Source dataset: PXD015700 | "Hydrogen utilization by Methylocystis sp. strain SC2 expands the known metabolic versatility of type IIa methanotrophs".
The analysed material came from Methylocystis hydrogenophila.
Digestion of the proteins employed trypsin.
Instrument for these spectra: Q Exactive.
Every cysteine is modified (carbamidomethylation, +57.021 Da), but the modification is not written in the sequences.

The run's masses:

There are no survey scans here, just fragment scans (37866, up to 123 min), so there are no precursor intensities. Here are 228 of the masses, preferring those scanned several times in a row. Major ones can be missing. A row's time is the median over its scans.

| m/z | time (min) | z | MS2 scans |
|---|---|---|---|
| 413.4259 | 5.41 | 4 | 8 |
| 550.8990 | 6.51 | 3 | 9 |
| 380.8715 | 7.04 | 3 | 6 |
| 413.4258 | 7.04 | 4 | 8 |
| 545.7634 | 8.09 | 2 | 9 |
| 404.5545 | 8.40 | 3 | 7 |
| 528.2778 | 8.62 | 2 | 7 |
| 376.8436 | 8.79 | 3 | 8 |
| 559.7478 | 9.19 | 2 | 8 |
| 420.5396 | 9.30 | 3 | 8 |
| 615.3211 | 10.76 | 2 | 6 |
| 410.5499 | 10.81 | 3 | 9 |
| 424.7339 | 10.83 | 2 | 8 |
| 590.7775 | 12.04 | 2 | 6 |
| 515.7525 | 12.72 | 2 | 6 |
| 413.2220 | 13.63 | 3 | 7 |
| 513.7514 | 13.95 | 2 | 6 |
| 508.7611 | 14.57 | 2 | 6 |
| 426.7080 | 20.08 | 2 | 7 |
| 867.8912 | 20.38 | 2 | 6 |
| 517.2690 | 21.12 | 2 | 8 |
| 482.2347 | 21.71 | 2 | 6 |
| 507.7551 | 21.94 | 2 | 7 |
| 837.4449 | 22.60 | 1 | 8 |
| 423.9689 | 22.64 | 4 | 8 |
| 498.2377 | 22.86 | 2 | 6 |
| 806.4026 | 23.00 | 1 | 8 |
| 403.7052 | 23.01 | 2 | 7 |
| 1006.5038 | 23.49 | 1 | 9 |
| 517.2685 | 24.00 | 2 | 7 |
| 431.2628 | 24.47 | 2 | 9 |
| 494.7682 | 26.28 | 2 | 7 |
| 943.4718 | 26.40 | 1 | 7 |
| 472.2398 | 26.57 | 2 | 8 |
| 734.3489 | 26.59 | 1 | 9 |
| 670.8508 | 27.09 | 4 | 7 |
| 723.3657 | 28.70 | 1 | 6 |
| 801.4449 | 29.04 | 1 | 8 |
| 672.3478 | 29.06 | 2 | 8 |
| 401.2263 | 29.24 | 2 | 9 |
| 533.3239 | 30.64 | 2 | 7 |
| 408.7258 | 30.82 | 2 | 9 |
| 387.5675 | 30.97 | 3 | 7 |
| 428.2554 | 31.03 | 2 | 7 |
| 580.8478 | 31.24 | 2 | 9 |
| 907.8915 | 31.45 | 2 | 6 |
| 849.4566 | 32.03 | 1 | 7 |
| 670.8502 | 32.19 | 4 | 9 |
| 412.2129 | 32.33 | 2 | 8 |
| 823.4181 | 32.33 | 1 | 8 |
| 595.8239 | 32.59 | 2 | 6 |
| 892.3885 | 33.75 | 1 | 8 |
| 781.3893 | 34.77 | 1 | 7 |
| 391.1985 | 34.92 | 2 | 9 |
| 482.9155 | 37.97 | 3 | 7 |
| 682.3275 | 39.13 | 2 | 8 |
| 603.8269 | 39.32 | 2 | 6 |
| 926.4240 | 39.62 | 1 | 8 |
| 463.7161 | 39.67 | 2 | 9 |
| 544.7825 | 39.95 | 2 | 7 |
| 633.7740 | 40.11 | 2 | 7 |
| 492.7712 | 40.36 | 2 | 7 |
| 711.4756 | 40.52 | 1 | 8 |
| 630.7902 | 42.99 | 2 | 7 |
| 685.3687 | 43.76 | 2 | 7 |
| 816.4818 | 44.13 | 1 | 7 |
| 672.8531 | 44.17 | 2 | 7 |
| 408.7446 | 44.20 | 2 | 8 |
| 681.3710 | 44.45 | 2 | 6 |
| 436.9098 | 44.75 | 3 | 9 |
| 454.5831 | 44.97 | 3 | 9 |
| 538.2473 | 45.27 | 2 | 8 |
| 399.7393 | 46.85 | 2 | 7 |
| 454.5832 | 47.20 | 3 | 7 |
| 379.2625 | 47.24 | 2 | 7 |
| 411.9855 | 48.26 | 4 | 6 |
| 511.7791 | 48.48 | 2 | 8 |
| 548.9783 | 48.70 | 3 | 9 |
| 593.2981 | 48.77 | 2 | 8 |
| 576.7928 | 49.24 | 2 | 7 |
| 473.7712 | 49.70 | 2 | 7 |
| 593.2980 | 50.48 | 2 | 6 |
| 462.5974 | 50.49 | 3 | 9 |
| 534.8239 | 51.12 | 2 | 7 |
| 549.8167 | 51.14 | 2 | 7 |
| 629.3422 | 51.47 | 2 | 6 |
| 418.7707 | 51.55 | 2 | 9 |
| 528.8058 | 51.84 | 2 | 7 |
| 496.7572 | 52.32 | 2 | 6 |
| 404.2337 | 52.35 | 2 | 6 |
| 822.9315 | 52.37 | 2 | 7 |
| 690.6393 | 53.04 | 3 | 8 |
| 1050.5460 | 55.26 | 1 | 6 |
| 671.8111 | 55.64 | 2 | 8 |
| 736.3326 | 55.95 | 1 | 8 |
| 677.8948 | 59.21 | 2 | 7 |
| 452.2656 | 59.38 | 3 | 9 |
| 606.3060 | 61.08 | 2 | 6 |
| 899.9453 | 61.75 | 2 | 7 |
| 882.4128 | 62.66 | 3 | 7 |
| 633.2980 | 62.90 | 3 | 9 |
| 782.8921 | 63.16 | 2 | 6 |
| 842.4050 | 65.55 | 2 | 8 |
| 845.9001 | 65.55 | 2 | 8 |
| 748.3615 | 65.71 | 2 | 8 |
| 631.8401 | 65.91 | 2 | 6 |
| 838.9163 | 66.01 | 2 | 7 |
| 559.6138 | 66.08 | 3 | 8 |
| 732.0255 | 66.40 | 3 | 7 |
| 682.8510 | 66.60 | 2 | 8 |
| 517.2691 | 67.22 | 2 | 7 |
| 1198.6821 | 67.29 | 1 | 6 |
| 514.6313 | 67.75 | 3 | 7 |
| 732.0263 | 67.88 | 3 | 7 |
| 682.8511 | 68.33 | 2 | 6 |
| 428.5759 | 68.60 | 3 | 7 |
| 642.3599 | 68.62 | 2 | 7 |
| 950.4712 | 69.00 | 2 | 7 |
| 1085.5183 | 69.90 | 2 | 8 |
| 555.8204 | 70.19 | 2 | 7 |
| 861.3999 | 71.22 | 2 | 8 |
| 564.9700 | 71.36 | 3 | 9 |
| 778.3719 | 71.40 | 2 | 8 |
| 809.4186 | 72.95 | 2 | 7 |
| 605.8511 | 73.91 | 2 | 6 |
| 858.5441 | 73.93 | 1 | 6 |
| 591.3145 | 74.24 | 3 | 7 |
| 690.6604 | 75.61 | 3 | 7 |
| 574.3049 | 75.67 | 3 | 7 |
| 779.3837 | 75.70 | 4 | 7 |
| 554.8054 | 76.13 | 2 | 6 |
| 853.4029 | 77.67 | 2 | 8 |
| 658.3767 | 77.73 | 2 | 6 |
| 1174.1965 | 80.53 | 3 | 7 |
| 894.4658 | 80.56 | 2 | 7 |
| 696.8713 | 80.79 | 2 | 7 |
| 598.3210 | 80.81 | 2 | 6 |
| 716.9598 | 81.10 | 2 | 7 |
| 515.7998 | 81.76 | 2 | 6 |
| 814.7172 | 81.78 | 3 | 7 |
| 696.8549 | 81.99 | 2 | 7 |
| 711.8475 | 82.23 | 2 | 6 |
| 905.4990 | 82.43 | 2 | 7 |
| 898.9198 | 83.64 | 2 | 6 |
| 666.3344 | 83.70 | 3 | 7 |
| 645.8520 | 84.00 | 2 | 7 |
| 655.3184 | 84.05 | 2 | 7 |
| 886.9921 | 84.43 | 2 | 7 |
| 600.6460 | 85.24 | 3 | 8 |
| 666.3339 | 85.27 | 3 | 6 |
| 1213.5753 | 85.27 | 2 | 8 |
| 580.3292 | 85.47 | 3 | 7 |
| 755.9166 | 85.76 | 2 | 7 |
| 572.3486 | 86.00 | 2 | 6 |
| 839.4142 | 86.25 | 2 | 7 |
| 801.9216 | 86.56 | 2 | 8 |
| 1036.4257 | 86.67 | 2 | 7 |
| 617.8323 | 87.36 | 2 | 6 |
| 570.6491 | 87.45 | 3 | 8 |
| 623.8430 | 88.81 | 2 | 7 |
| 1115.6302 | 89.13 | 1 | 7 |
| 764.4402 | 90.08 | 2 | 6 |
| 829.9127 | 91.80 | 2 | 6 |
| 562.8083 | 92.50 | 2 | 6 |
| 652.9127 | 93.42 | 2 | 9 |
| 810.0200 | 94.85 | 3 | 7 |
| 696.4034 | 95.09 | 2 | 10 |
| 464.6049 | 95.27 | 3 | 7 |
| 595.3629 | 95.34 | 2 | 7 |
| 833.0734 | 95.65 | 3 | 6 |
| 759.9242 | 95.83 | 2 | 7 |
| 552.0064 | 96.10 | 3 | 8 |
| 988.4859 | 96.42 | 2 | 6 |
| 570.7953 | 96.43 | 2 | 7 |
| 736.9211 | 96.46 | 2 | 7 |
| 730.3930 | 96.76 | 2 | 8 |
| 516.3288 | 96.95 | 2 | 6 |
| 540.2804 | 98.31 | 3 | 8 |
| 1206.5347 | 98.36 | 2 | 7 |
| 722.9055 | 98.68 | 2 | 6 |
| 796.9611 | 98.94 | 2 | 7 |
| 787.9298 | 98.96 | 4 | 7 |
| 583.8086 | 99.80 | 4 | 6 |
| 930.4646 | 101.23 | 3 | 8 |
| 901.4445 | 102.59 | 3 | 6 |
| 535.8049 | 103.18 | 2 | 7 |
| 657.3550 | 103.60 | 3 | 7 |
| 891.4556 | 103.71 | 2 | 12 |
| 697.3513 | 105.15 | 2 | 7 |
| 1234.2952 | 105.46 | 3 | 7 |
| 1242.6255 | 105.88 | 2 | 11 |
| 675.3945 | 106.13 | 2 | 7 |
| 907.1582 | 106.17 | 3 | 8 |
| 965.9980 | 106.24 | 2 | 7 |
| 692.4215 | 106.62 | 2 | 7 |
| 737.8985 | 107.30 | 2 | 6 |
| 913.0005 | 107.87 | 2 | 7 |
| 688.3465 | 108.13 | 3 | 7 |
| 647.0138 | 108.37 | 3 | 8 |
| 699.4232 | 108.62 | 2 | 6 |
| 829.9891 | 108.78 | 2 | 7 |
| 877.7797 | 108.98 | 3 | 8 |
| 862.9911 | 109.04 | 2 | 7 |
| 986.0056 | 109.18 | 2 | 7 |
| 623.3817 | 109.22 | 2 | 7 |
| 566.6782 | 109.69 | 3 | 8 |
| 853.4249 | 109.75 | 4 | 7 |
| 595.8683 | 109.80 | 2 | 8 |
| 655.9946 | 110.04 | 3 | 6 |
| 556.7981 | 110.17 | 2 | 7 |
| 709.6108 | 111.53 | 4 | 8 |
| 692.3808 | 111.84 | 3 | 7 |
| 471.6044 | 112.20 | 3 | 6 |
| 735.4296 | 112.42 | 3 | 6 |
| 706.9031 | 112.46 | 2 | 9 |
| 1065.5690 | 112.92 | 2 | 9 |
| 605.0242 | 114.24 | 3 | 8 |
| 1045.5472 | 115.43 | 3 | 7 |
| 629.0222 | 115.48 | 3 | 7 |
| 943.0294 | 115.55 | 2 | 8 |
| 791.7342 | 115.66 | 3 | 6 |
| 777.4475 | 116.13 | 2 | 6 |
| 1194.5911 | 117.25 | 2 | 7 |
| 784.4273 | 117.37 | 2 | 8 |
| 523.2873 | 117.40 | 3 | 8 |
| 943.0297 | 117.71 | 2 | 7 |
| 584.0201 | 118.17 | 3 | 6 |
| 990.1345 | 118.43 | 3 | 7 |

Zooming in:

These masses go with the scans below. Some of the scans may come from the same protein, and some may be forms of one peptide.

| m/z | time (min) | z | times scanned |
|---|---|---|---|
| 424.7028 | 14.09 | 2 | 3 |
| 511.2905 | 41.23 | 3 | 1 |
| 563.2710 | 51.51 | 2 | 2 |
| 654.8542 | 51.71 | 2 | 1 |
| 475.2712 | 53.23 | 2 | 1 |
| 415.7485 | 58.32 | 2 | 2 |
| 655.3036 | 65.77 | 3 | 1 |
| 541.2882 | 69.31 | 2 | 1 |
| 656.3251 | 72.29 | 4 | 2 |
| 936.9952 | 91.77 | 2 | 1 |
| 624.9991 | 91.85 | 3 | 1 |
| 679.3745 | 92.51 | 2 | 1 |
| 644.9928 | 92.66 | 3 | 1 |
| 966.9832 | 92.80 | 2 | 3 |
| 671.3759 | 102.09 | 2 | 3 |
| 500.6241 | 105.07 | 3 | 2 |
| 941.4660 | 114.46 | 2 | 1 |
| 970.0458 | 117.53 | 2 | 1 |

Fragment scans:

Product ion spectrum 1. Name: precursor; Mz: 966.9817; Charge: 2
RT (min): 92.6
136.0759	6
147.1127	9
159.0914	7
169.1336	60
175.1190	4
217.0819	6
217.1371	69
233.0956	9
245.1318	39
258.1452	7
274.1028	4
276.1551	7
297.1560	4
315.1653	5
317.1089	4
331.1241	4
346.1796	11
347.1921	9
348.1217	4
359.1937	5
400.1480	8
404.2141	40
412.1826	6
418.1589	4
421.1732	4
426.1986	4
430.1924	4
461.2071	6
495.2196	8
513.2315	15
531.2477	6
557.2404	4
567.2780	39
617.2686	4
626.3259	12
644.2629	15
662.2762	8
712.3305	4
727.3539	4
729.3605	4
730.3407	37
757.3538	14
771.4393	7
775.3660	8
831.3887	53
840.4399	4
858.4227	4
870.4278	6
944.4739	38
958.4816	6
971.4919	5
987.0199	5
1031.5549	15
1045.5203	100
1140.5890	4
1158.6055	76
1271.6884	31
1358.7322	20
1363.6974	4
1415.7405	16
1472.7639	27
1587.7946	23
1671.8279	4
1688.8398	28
Interpreted peaks: 147.1127: y1 +K; 276.1551: y2 +E; 347.1921: y3 +A; 404.2141: y4 +G; 567.2780: y5 +Y; 730.3407: y6 +Y; 831.3887: y7 +T; 944.4739: y8 +L; 1045.5203: y9 +T; 1158.6055: y10 +L; 1271.6884: y11 +L; 1358.7322: y12 +S; 1415.7405: y13 +G; 1472.7639: y14 +G; 1587.7946: y15 +D; 1688.8398: y16 +T; 245.1318: b2 +LM; 346.1796: b3 +T; 461.2071: b4 +D; 662.2762: b7 +GGS; 775.3660: b8 +L; 258.1452: y2-H2O; 712.3305: y6-H2O; 1140.5890: y10-H2O; 557.2404: b6-H2O; 757.3538: b8-H2O; 971.4919: b10-H2O; 217.1371: a2; 217.0819: internal TD; 233.0956: internal MT; 274.1028: internal TDG; 315.1653: internal GGSL; 317.1089: internal DGGS; 331.1241: internal TDGG; 348.1217: internal MTD; 421.1732: internal YGAE; 136.0759: immonium Y
Proposed sequence: LMTDGGSLLTLTYYGAEK 99%
Protein: Enoyl-[acyl-carrier-protein] reductase [NADH] (fabI, A0A3G8M8Y2, Methylocystis rosea)

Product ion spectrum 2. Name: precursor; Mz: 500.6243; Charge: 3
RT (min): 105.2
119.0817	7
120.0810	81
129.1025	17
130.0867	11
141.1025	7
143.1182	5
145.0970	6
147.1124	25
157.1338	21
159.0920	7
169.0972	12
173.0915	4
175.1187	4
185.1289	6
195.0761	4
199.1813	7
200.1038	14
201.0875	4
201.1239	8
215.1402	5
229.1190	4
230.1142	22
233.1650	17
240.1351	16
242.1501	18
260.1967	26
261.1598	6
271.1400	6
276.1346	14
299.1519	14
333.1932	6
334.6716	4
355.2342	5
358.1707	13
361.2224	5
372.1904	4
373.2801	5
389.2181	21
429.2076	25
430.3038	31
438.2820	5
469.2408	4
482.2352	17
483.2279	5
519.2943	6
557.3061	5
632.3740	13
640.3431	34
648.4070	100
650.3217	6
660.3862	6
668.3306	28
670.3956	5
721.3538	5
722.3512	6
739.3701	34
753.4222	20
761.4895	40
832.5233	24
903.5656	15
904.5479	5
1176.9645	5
Interpreted peaks: 147.1124: y1 +K; 260.1967: y2 +L; 373.2801: y3 +L; 430.3038: y4 +G; 648.4070: y6 +FA; 761.4895: y7 +L; 832.5233: y8 +A; 903.5656: y9 +A; 230.1142: b2 +TQ; 358.1707: b3 +Q; 429.2076: b4 +A; 668.3306: b7 +APA; 739.3701: b8 +A; 129.1025: y1-H2O; 130.0867: y1-NH3; 482.2352: b5-H2O; 650.3217: b7-H2O; 721.3538: b8-H2O; 722.3512: b8-NH3; 640.3431: a7; 141.1025: internal AP-CO; 157.1338: internal AL-CO; 169.0972: internal AP; 185.1289: internal AL; 200.1038: internal QA; 233.1650: internal LF-CO; 240.1351: internal AAP; 242.1501: internal AGL; 261.1598: internal LF; 271.1400: internal QAA; 276.1346: internal FAG; 355.2342: internal AGLL; 389.2181: internal LFAG; 120.0810: immonium F
Proposed sequence: TQQAAPAALFAGLLK 99%
Protein: Enoyl-[acyl-carrier-protein] reductase [NADH] (fabI, A0A3G8M8Y2, Methylocystis rosea)

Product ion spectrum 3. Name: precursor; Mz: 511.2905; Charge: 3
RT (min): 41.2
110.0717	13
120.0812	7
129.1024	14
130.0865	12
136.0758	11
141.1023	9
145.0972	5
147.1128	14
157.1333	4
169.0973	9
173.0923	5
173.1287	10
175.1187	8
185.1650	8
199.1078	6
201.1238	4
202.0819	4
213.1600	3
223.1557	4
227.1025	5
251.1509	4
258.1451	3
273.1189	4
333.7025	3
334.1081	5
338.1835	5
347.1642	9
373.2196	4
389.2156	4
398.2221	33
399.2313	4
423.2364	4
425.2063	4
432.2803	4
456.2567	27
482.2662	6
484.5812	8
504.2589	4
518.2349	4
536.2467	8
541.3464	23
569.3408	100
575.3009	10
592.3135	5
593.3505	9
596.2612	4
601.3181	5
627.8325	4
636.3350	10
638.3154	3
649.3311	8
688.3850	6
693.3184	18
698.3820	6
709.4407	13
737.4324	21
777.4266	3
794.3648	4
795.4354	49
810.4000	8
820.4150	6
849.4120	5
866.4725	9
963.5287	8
Interpreted peaks: 147.1128: y1 +K; 432.2803: y4 +TAI; 698.3820: y6 +EH; 795.4354: y7 +P; 398.2221: y7²⁺; 866.4725: y8 +A; 688.3850: y13²⁺; 399.2313: b3 +RLE; 456.2567: b4 +G; 569.3408: b5 +L; 333.7025: b6²⁺ +P; 737.4324: b7 +A; 963.5287: b9 +PE; 482.2662: b9²⁺; 601.3181: b11²⁺ +HT; 129.1024: y1-H2O; 130.0865: y1-NH3; 777.4266: y7-H2O; 389.2156: y7-H2O²⁺; 592.3135: b11-H2O²⁺; 627.8325: b12-H2O²⁺; 541.3464: a5; 141.1023: internal PA-CO; 145.0972: internal TA-CO; 169.0973: internal PA; 173.0923: internal TA; 199.1078: internal PE-CO; 227.1025: internal PE; 423.2364: internal HTAI; 536.2467: internal PEHTA; 649.3311: internal PEHTAI; 110.0717: immonium H
Proposed sequence: RLEGLPAPEHTAIK 99%
Protein: Efflux RND transporter permease subunit (F7D13_09720, A0ABX6EIV2, Methylocystis rosea)

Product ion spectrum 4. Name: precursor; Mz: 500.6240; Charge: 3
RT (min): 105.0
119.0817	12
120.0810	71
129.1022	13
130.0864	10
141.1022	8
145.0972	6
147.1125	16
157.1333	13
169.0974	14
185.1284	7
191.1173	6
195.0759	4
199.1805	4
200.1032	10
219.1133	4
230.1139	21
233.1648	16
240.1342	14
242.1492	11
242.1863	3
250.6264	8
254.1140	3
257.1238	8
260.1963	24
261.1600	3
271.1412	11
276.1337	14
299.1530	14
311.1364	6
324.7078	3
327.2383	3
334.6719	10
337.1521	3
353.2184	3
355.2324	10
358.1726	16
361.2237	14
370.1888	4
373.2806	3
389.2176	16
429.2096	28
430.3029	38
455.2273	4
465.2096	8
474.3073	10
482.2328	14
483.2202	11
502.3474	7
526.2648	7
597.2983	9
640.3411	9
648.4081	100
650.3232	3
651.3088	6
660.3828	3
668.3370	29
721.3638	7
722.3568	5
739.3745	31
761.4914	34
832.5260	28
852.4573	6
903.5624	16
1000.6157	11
The same precursor as scan 2 and at about the same time. The peaks in common include scan 2's y1, y2, y3, y4, y6, y7, y8 and y9.
Interpreted peaks: 147.1125: y1 +K; 260.1963: y2 +L; 373.2806: y3 +L; 430.3029: y4 +G; 648.4081: y6 +FA; 324.7078: y6²⁺; 761.4914: y7 +L; 832.5260: y8 +A; 903.5624: y9 +A; 1000.6157: y10 +P; 230.1139: b2 +TQ; 358.1726: b3 +Q; 429.2096: b4 +A; 597.2983: b6 +AP; 668.3370: b7 +A; 739.3745: b8 +A; 852.4573: b9 +L; 129.1022: y1-H2O; 130.0864: y1-NH3; 242.1863: y2-H2O; 482.2328: b5-H2O; 483.2202: b5-NH3; 650.3232: b7-H2O; 651.3088: b7-NH3; 721.3638: b8-H2O; 640.3411: a7; 141.1022: internal AP-CO; 157.1333: internal AL-CO; 169.0974: internal AP; 185.1284: internal AL; 191.1173: internal FA-CO; 200.1032: internal QA; 219.1133: internal FA; 233.1648: internal LF-CO; 240.1342: internal AAP; 242.1492: internal AGL; 257.1238: internal QQ; 261.1600: internal LF; 271.1412: internal QAA; 276.1337: internal FAG; 353.2184: internal PAAL; 355.2324: internal AGLL; 389.2176: internal LFAG; 120.0810: immonium F
Proposed sequence: TQQAAPAALFAGLLK 99%
Protein: Enoyl-[acyl-carrier-protein] reductase [NADH] (fabI, A0A3G8M8Y2, Methylocystis rosea)

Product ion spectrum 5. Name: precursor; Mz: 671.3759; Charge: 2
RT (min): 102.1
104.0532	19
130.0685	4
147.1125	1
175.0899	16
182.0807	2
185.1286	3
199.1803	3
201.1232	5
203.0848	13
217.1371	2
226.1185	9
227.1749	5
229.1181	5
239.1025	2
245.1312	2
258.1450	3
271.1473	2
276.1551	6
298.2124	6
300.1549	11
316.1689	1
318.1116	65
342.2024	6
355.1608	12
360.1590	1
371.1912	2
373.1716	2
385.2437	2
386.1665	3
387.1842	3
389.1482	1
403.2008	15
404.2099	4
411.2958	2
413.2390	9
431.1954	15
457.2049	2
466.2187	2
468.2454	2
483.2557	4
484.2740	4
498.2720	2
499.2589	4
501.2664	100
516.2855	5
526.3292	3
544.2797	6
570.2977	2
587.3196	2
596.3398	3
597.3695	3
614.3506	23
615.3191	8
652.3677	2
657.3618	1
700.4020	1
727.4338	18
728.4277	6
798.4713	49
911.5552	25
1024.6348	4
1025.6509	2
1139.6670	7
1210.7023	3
Interpreted peaks: 147.1125: y1 +K; 276.1551: y2 +E; 404.2099: y3 +Q; 501.2664: y4 +P; 614.3506: y5 +L; 727.4338: y6 +L; 798.4713: y7 +A; 911.5552: y8 +L; 1024.6348: y9 +L; 1139.6670: y10 +D; 1210.7023: y11 +A; 203.0848: b2 +MA; 318.1116: b3 +D; 431.1954: b4 +L; 544.2797: b5 +L; 615.3191: b6 +A; 258.1450: y2-H2O; 387.1842: y3-NH3; 483.2557: y4-H2O; 596.3398: y5-H2O; 175.0899: a2; 403.2008: a4; 516.2855: a5; 587.3196: a6; 185.1286: internal LA; 199.1803: internal LL-CO; 201.1232: internal DL-CO; 226.1185: internal PQ; 227.1749: internal LL; 229.1181: internal DL; 298.2124: internal LLA; 300.1549: internal ADL; 342.2024: internal DLL; 355.1608: internal PQE; 411.2958: internal LLAL; 413.2390: internal ADLL; 468.2454: internal LPQE; 104.0532: immonium M
Proposed sequence: MADLLALLPQEK 99%
Protein: Enoyl-[acyl-carrier-protein] reductase [NADH] (fabI, A0A3G8M8Y2, Methylocystis rosea) (or a close relative)

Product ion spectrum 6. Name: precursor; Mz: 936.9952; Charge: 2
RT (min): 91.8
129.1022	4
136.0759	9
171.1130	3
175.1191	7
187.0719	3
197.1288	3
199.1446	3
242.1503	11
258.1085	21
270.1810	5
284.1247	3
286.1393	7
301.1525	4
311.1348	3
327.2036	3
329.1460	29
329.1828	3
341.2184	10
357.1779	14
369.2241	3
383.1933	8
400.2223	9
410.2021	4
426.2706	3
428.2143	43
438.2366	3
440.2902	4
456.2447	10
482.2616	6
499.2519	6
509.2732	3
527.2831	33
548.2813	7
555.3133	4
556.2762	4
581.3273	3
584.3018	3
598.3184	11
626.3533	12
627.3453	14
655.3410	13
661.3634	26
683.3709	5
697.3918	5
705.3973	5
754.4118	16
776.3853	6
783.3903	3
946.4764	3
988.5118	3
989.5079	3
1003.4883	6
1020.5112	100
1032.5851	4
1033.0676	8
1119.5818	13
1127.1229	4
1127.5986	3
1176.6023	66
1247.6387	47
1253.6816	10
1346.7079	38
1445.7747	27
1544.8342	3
Interpreted peaks: 175.1191: y1 +R; 548.2813: y5; 661.3634: y6 +I; 776.3853: y7 +D; 1020.5112: y9 +PF; 1119.5818: y10 +V; 1176.6023: y11 +G; 1247.6387: y12 +A; 1346.7079: y13 +V; 1445.7747: y14 +V; 1544.8342: y15 +V; 187.0719: b2 +AD; 258.1085: b3 +A; 329.1460: b4 +A; 428.2143: b5 +V; 527.2831: b6 +V; 626.3533: b7 +V; 697.3918: b8 +A; 754.4118: b9 +G; 1003.4883: y9-NH3; 311.1348: b4-H2O; 410.2021: b5-H2O; 509.2732: b6-H2O; 301.1525: a4; 400.2223: a5; 171.1130: internal AV; 197.1288: internal VP; 199.1446: internal VV; 242.1503: internal AAV; 270.1810: internal AVV; 286.1393: internal DIG; 327.2036: internal VVAG; 341.2184: internal AAVV; 357.1779: internal DAAV
Proposed sequence: ADAAVVVAGVPFDIGTTNR 99%
Protein: Agmatinase (speB, A0ABX6EIS2, Methylocystis rosea)

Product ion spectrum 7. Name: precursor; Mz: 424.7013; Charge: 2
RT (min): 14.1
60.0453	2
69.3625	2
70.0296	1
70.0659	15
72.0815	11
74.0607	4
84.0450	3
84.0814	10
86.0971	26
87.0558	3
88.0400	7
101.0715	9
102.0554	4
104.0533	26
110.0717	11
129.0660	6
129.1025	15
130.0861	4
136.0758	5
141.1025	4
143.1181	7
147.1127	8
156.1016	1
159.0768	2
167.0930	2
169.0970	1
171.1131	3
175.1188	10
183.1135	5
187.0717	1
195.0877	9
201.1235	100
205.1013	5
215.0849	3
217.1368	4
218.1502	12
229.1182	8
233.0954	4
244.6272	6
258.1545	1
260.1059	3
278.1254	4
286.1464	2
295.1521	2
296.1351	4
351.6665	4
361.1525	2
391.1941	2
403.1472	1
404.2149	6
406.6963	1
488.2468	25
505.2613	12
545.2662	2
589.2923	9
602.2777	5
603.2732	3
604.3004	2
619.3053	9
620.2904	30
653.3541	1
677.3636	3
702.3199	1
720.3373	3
Interpreted peaks: 175.1188: y1 +R; 391.1941: y3 +SE; 488.2468: y4 +P; 244.6272: y4²⁺; 589.2923: y5 +T; 295.1521: y5²⁺; 720.3373: y6 +M; 129.0660: b2 +GA; 260.1059: b3 +M; 361.1525: b4 +T; 286.1464: y2-H2O; 702.3199: y6-H2O; 351.6665: y6-H2O²⁺; 101.0715: a2; 60.0453: immonium S; 70.0659: immonium P; 74.0607: immonium T; 84.0450: immonium E-H2O; 102.0554: immonium E; 104.0533: immonium M
Proposed sequence: GAMTPSER 60%
Protein: Efflux RND transporter permease subunit (F7D13_09720, A0ABX6EIV2, Methylocystis rosea), if the peptide is right

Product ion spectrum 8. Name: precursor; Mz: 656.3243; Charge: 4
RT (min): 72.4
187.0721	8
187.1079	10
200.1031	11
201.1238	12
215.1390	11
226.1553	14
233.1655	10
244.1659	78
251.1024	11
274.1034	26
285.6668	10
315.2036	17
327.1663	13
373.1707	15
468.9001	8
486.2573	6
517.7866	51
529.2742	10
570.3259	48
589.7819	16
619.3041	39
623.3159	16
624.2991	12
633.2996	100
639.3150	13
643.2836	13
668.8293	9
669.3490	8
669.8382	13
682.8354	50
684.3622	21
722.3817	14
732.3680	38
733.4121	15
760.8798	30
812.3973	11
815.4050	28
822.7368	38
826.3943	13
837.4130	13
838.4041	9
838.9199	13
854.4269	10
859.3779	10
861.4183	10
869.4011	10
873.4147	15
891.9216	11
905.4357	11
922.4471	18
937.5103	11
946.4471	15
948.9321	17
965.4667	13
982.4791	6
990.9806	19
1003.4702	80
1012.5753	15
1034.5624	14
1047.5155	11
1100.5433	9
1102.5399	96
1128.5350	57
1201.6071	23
Interpreted peaks: 244.1659: y2 +PK; 315.2036: y3 +A; 570.3259: y6 +PSA; 285.6668: y6²⁺; 684.3622: y7 +N; 815.4050: y8 +M; 946.4471: y9 +M; 1003.4702: y10 +G; 1102.5399: y11 +V; 1201.6071: y12 +V; 669.8382: y13²⁺ +H; 922.4471: y18²⁺; 990.9806: y19²⁺ +H; 1047.5155: y20²⁺ +L; 822.7368: y24³⁺; 760.8798: b15²⁺; 838.9199: b17²⁺ +VG; 226.1553: y2-H2O; 187.0721: internal GE; 187.1079: internal VS; 274.1034: internal SGE; 327.1663: internal PSAA; 373.1707: internal VSGE
Proposed sequence: GVSGEVLHVDAGYHVVGMMNPSAAPK 99%
Protein: Enoyl-[acyl-carrier-protein] reductase [NADH] (fabI, A0A3G8M8Y2, Methylocystis rosea)

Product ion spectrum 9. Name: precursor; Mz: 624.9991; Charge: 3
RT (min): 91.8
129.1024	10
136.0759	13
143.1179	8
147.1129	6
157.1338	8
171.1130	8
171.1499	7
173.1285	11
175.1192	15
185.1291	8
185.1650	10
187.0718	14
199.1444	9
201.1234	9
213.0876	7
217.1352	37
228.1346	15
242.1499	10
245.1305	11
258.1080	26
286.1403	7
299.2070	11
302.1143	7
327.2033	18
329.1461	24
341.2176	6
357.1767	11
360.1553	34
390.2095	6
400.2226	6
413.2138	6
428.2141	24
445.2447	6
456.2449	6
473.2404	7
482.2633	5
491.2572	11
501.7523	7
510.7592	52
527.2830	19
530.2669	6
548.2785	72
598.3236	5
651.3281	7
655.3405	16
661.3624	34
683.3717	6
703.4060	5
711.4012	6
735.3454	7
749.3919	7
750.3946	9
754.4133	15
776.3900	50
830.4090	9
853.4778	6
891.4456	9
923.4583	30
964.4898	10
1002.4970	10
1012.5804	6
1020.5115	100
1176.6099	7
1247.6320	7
Same neutral mass as scan 6, in a different charge state and at about the same time. The peaks in common include scan 6's b9, y1, y5, y6, y7, y9, y11 and y12.
Interpreted peaks: 175.1192: y1 +R; 390.2095: y3 +TN; 491.2572: y4 +T; 548.2785: y5 +G; 661.3624: y6 +I; 776.3900: y7 +D; 923.4583: y8 +F; 1020.5115: y9 +P; 510.7592: y9²⁺; 1176.6099: y11 +GV; 1247.6320: y12 +A; 187.0718: b2 +AD; 258.1080: b3 +A; 329.1461: b4 +A; 428.2141: b5 +V; 527.2830: b6 +V; 754.4133: b9 +VAG; 853.4778: b10 +V; 530.2669: y5-H2O; 1002.4970: y9-H2O; 501.7523: y9-H2O²⁺; 143.1179: internal AV-CO; 171.1130: internal AV; 171.1499: internal VV-CO; 199.1444: internal VV; 217.1352: internal PF-CO; 228.1346: internal VAG; 242.1499: internal AAV; 245.1305: internal PF; 286.1403: internal DIG; 327.2033: internal VVAG; 341.2176: internal AAVV; 357.1767: internal DAAV; 360.1553: internal PFD; 473.2404: internal PFDI
Proposed sequence: ADAAVVVAGVPFDIGTTNR 99%
Protein: Agmatinase (speB, A0ABX6EIS2, Methylocystis rosea)

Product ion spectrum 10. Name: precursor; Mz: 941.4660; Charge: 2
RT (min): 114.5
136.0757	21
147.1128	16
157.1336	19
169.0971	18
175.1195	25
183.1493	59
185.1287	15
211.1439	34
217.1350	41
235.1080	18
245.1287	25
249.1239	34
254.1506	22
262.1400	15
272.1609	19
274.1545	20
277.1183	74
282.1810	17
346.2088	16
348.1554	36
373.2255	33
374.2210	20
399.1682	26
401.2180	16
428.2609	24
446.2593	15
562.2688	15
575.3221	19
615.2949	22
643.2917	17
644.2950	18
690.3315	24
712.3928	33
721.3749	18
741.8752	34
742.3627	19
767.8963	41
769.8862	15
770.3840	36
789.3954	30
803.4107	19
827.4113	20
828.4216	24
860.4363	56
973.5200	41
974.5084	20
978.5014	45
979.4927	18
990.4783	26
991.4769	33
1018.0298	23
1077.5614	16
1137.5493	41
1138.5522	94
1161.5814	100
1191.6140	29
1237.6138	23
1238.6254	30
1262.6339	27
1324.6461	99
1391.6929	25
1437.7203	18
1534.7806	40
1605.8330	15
Interpreted peaks: 147.1128: y1 +K; 262.1400: y2 +D; 446.2593: y4 +AI; 690.3315: y6 +ED; 789.3954: y7 +V; 860.4363: y8 +A; 973.5200: y9 +L; 1161.5814: y11 +GM; 1324.6461: y12 +Y; 1437.7203: y13 +I; 1534.7806: y14 +P; 767.8963: y14²⁺; 1605.8330: y15 +A; 803.4107: y15²⁺; 277.1183: b2 +FE; 348.1554: b3 +A; 249.1239: a2; 282.1810: internal API; 562.2688: internal PIYGM; 136.0757: immonium Y
Proposed sequence: FEAPIYGMLAVEDAIDK 99%
Protein: Efflux RND transporter permease subunit (F7D13_09720, A0ABX6EIV2, Methylocystis rosea)

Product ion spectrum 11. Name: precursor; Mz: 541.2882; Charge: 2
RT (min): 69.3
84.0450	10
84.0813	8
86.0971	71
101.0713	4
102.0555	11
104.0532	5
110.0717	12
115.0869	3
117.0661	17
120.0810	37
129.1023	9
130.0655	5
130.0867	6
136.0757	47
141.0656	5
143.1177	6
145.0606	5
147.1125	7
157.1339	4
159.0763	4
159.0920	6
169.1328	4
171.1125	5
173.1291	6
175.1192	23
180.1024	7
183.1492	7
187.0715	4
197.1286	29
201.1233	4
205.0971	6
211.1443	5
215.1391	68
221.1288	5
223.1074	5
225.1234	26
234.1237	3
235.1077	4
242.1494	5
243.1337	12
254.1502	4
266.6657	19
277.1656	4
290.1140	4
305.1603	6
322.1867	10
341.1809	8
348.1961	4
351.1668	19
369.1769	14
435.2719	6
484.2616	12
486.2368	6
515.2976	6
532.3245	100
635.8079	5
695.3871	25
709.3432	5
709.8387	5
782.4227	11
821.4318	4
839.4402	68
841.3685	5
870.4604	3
Interpreted peaks: 175.1192: y1 +R; 322.1867: y2 +F; 435.2719: y3 +I; 532.3245: y4 +P; 266.6657: y4²⁺; 695.3871: y5 +Y; 348.1961: y5²⁺; 782.4227: y6 +S; 839.4402: y7 +G; 243.1337: b2 +EL; 305.1603: y2-NH3; 515.2976: y4-NH3; 821.4318: y7-H2O; 225.1234: b2-H2O; 369.1769: b4-H2O; 102.0555: a1; 215.1391: a2; 117.0661: internal GS-CO; 143.1177: internal LG-CO; 145.0606: internal GS; 171.1125: internal LG; 183.1492: internal PI-CO; 211.1443: internal PI; 84.0450: immonium E-H2O; 86.0971: immonium L/I; 120.0810: immonium F; 136.0757: immonium Y
Proposed sequence: ELGSYPIFR 99%
Protein: Efflux RND transporter permease subunit (F7D13_09720, A0ABX6EIV2, Methylocystis rosea)

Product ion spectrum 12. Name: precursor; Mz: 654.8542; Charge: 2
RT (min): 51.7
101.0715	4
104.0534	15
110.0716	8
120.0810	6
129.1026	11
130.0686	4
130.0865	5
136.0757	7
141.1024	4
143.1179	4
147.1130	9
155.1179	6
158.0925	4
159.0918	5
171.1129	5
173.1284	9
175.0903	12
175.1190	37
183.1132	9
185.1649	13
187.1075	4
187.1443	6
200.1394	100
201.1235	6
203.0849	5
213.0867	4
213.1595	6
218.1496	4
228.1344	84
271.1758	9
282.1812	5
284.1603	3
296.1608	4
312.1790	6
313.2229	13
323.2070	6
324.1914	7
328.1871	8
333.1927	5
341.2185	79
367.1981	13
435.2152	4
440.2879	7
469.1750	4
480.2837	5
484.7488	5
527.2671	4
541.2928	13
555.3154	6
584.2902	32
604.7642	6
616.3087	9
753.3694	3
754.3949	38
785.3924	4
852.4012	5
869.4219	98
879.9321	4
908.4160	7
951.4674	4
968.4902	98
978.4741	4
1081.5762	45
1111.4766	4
Interpreted peaks: none
Proposed sequence: unknown

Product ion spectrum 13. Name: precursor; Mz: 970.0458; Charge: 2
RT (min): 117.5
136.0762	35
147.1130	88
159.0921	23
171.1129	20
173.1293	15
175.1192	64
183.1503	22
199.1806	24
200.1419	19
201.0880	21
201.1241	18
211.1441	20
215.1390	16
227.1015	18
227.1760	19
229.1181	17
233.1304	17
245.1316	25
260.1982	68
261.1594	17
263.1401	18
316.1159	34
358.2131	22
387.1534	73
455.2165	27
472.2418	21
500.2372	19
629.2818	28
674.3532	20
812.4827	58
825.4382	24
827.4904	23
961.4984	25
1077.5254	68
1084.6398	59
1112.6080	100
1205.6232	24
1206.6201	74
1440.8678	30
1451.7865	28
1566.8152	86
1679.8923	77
Interpreted peaks: 147.1130: y1 +K; 260.1982: y2 +I; 827.4904: y7; 1084.6398: y9 +TR; 201.0880: b2 +AE; 316.1159: b3 +D; 387.1534: b4 +A; 500.2372: b5 +I; 629.2818: b6 +E; 1112.6080: b10; 1451.7865: b13 +PLE; 1566.8152: b14 +D; 1679.8923: b15 +I; 472.2418: a5; 183.1503: internal PL-CO; 199.1806: internal LI-CO; 201.1241: internal DI-CO; 211.1441: internal PL; 215.1390: internal IT; 227.1760: internal LI; 229.1181: internal DI; 455.2165: internal PLED
Proposed sequence: AEDAIELITRPLEDIIK 90%
Protein: Efflux RND transporter permease subunit (F7D13_09720, A0ABX6EIV2, Methylocystis rosea)

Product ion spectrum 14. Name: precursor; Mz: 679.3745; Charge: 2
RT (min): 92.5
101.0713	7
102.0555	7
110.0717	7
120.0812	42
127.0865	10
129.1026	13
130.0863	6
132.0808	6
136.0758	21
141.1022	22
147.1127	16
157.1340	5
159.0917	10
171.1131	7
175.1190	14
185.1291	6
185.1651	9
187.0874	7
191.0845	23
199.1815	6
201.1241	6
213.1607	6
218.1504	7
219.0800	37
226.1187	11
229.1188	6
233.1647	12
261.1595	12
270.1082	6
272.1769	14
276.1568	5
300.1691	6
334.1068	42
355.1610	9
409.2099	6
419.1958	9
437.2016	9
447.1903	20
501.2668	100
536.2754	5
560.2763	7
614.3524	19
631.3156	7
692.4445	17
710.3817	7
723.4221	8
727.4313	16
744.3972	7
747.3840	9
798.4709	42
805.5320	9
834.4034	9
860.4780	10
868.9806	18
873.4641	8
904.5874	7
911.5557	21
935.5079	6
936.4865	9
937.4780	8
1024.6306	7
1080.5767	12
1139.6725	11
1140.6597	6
Compared with scan 5, this peptide measures about 16.00 Da heavier. Shared peaks include that scan's y2, y4, y5, y6, y7, y8, y9 and y10. Shifted by that mass: that scan's b2 to 219.0800, b3 to 334.1068, b4 to 447.1903, b5 to 560.2763, b6 to 631.3156.
Interpreted peaks: 147.1127: y1 +K; 276.1568: y2 +E; 501.2668: y4 +PQ; 614.3524: y5 +L; 727.4313: y6 +L; 798.4709: y7 +A; 911.5557: y8 +L; 1024.6306: y9 +L; 1139.6725: y10 +D; 219.0800: b2 +M(+15.99)A; 334.1068: b3 +D; 447.1903: b4 +L; 560.2763: b5 +L; 631.3156: b6 +A; 744.3972: b7 +L; 129.1026: y1-H2O; 130.0863: y1-NH3; 270.1082: b3-CH4SO; 191.0845: a2; 419.1958: a4; 157.1340: internal LA-CO; 185.1291: internal LA; 201.1241: internal DL-CO; 226.1187: internal PQ; 229.1188: internal DL; 355.1610: internal PQE; 101.0713: immonium Q; 102.0555: immonium E
Proposed sequence: M(+15.99)ADLLALLPQEK 99%
Protein: Enoyl-[acyl-carrier-protein] reductase [NADH] (fabI, A0A3G8M8Y2, Methylocystis rosea) (or a close relative)

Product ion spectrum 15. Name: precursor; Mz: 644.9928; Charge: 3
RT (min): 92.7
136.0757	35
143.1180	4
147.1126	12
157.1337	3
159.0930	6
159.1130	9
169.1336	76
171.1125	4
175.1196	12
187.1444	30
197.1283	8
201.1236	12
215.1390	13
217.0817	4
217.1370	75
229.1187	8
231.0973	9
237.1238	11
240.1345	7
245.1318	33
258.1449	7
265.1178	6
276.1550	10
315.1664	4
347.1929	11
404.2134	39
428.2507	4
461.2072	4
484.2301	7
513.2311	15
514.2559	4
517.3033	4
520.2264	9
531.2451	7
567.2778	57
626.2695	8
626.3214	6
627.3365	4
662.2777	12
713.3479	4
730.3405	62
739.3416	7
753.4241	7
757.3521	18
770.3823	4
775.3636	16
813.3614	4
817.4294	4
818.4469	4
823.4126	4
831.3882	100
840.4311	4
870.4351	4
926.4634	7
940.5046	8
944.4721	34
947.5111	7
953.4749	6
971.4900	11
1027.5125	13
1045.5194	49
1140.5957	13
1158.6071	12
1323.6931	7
Same neutral mass as scan 1, at another charge and at about the same time. Shared peaks include scan 1's y3, y4, y5, y6, y7, y8, y9 and y10.
Interpreted peaks: 147.1126: y1 +K; 276.1550: y2 +E; 347.1929: y3 +A; 404.2134: y4 +G; 567.2778: y5 +Y; 730.3405: y6 +Y; 831.3882: y7 +T; 944.4721: y8 +L; 1045.5194: y9 +T; 1158.6071: y10 +L; 245.1318: b2 +LM; 461.2072: b4 +TD; 662.2777: b7 +GGS; 775.3636: b8 +L; 258.1449: y2-H2O; 926.4634: y8-H2O; 1027.5125: y9-H2O; 514.2559: y9-H2O²⁺; 1140.5957: y10-H2O; 627.3365: y11-H2O²⁺; 757.3521: b8-H2O; 870.4351: b9-H2O; 971.4900: b10-H2O; 217.1370: a2; 187.1444: internal LT-CO; 197.1283: internal LT-H2O; 201.1236: internal SL; 215.1390: internal LT; 217.0817: internal TD; 237.1238: internal TY-CO; 265.1178: internal TY; 315.1664: internal GGSL; 136.0757: immonium Y
Proposed sequence: LMTDGGSLLTLTYYGAEK 99%
Protein: Enoyl-[acyl-carrier-protein] reductase [NADH] (fabI, A0A3G8M8Y2, Methylocystis rosea)

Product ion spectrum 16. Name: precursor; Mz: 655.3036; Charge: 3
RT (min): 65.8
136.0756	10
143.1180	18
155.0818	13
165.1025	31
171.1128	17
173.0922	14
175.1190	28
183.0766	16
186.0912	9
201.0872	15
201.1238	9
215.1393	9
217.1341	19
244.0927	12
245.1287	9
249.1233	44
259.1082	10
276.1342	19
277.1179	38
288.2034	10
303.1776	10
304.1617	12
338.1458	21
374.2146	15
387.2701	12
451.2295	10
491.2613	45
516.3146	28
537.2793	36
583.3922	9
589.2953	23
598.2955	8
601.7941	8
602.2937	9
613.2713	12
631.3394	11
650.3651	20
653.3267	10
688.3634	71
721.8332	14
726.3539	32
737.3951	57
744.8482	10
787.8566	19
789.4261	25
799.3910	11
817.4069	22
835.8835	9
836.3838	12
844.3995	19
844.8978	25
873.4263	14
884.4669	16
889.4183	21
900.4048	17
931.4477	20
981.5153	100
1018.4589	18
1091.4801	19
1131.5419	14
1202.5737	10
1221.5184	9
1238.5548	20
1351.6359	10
Interpreted peaks: 175.1190: y1 +R; 304.1617: y2 +E; 589.2953: y5 +GVE; 726.3539: y6 +H; 889.4183: y7 +Y; 1018.4589: y8 +E; 1131.5419: y9 +L; 1202.5737: y10 +A; 601.7941: y10²⁺; 787.8566: y13²⁺ +DQE; 844.3995: y14²⁺ +I; 277.1179: b2 +FE; 1238.5548: b10; 721.8332: y12-NH3²⁺; 835.8835: y14-NH3²⁺; 900.4048: y15-NH3²⁺; 259.1082: b2-H2O; 249.1233: a2; 136.0756: immonium Y; 602.2937: y10²⁺+i; 836.3838: y14-NH3²⁺+i; 844.8978: y14²⁺+i
Proposed sequence: FEIDQEALEYHGVEER 99%
Protein: Efflux RND transporter permease subunit (F7D13_09720, A0ABX6EIV2, Methylocystis rosea)

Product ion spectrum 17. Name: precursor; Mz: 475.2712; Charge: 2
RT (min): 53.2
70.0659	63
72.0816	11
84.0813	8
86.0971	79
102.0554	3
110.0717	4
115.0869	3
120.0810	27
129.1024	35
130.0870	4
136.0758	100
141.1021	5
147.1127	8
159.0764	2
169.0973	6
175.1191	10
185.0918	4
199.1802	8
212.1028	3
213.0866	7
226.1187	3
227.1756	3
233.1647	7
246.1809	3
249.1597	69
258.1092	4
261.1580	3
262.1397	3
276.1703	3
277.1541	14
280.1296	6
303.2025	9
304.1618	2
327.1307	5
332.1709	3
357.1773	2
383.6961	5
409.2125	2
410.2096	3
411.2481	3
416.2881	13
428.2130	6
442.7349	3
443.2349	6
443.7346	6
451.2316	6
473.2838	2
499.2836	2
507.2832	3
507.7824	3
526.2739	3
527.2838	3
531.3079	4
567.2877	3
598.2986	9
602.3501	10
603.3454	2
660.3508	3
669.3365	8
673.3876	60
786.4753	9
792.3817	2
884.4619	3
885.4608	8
Interpreted peaks: 147.1127: y1 +K; 246.1809: y2 +V; 303.2025: y3 +G; 416.2881: y4 +L; 531.3079: y5 +D; 602.3501: y6 +A; 673.3876: y7 +A; 786.4753: y8 +L; 277.1541: b2 +YL; 129.1024: y1-H2O; 130.0870: y1-NH3; 249.1597: a2; 258.1092: internal AAD; 357.1773: internal ADLG; 72.0816: immonium V; 84.0813: immonium K-NH3; 86.0971: immonium L/I; 136.0758: immonium Y
Proposed sequence: YLAADLGVK 99%
Protein: Enoyl-[acyl-carrier-protein] reductase [NADH] (fabI, A0A3G8M8Y2, Methylocystis rosea)

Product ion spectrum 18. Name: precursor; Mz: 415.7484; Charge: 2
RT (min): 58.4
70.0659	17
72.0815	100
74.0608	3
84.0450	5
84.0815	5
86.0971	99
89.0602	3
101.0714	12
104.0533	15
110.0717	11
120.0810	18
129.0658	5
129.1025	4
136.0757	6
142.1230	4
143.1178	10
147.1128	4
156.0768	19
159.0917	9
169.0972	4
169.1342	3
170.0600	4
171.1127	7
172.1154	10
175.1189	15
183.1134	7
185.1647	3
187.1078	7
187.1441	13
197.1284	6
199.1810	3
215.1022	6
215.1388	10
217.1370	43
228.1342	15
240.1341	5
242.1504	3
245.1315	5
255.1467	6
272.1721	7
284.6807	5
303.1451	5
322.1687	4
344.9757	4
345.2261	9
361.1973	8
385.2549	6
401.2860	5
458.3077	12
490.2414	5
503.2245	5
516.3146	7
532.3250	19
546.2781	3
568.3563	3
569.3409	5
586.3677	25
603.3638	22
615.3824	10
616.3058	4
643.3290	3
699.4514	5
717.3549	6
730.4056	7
Interpreted peaks: 175.1189: y1 +R; 345.2261: y3 +GI; 458.3077: y4 +I; 586.3677: y5 +Q; 699.4514: y6 +I; 245.1315: b2 +MI; 569.3409: y5-NH3; 217.1370: a2; 84.0450: immonium Q-NH3; 86.0971: immonium L/I; 101.0714: immonium Q; 104.0533: immonium M
Proposed sequence: MIQIGIR 90%; alternatively PFQIVAR 5%
Different peptides fit this precursor.
Protein: Agmatinase (speB, A0ABX6EIS2, Methylocystis rosea)

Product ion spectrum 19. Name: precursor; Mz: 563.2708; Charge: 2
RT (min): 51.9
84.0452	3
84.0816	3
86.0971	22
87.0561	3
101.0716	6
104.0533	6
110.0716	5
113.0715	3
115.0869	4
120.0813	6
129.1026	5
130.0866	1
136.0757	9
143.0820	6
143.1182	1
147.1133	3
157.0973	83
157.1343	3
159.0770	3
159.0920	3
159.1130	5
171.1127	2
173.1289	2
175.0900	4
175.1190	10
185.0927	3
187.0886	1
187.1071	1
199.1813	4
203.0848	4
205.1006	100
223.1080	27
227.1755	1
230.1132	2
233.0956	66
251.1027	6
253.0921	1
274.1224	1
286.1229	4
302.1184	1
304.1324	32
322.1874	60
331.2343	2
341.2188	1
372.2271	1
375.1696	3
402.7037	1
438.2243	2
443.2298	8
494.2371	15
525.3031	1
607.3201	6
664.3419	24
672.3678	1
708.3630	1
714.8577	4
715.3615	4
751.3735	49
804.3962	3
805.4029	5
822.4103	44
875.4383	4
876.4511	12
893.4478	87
Interpreted peaks: 175.1190: y1 +R; 322.1874: y2 +F; 494.2371: y4 +GD; 607.3201: y5 +I; 664.3419: y6 +G; 751.3735: y7 +S; 822.4103: y8 +A; 893.4478: y9 +A; 233.0956: b2 +TM; 304.1324: b3 +A; 375.1696: b4 +A; 804.3962: y8-H2O; 402.7037: y8-H2O²⁺; 875.4383: y9-H2O; 438.2243: y9-H2O²⁺; 286.1229: b3-H2O; 205.1006: a2; 115.0869: internal AA-CO; 143.0820: internal AA; 143.1182: internal GI-CO; 159.0770: internal AS; 171.1127: internal GI; 175.0900: internal MA-CO; 203.0848: internal MA; 230.1132: internal AAS; 274.1224: internal MAA; 86.0971: immonium L/I; 104.0533: immonium M; 120.0813: immonium F
Proposed sequence: TMAASGIGDFR 99%
Protein: Enoyl-[acyl-carrier-protein] reductase [NADH] (fabI, A0A3G8M8Y2, Methylocystis rosea)

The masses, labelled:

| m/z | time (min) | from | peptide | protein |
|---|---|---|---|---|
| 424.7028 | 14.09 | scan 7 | GAMTPSER (uncertain) | Efflux RND transporter permease subunit (A0ABX6EIV2), if the peptide is right |
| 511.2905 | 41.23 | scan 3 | RLEGLPAPEHTAIK | Efflux RND transporter permease subunit (A0ABX6EIV2) |
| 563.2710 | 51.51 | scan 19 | TMAASGIGDFR | fabI |
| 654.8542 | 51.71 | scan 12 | no label | - |
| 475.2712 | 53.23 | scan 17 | YLAADLGVK | fabI |
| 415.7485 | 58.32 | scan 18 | MIQIGIR | speB |
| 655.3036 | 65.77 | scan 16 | FEIDQEALEYHGVEER | Efflux RND transporter permease subunit (A0ABX6EIV2) |
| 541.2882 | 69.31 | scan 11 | ELGSYPIFR | Efflux RND transporter permease subunit (A0ABX6EIV2) |
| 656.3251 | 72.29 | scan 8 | GVSGEVLHVDAGYHVVGMMNPSAAPK | fabI |
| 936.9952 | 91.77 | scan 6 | ADAAVVVAGVPFDIGTTNR | speB |
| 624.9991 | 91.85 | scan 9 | ADAAVVVAGVPFDIGTTNR | speB |
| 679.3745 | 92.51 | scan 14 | M(+15.99)ADLLALLPQEK | fabI (or a close relative) |
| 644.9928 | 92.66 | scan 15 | LMTDGGSLLTLTYYGAEK | fabI |
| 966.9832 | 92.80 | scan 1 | LMTDGGSLLTLTYYGAEK | fabI |
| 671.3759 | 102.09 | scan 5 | MADLLALLPQEK | fabI (or a close relative) |
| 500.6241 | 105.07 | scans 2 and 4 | TQQAAPAALFAGLLK | fabI |
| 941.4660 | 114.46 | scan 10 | FEAPIYGMLAVEDAIDK | Efflux RND transporter permease subunit (A0ABX6EIV2) |
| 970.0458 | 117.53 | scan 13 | AEDAIELITRPLEDIIK | Efflux RND transporter permease subunit (A0ABX6EIV2) |

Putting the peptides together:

- Scans 1, 2, 4, 5, 8, 14, 15, 17 and 19: 6 peptides of Enoyl-[acyl-carrier-protein] reductase [NADH] (fabI, A0A3G8M8Y2, Methylocystis rosea). These scans cover residues 2-16, 144-161, 182-190, 204-214 and 249-286 of its 286 residues. 1 of the peptides could also come from a close relative.
- Scans 3, 10, 11, 13 and 16: 5 peptides of Efflux RND transporter permease subunit (F7D13_09720, A0ABX6EIV2, Methylocystis rosea). These scans cover residues 65-81, 677-690, 749-764, 836-844 and 861-877 of its 1078 residues. Scan 7 may belong here too.
- Scans 6, 9 and 18: 2 peptides of Agmatinase (speB, A0ABX6EIS2, Methylocystis rosea). These scans cover residues 20-38 and 166-172 of its 306 residues.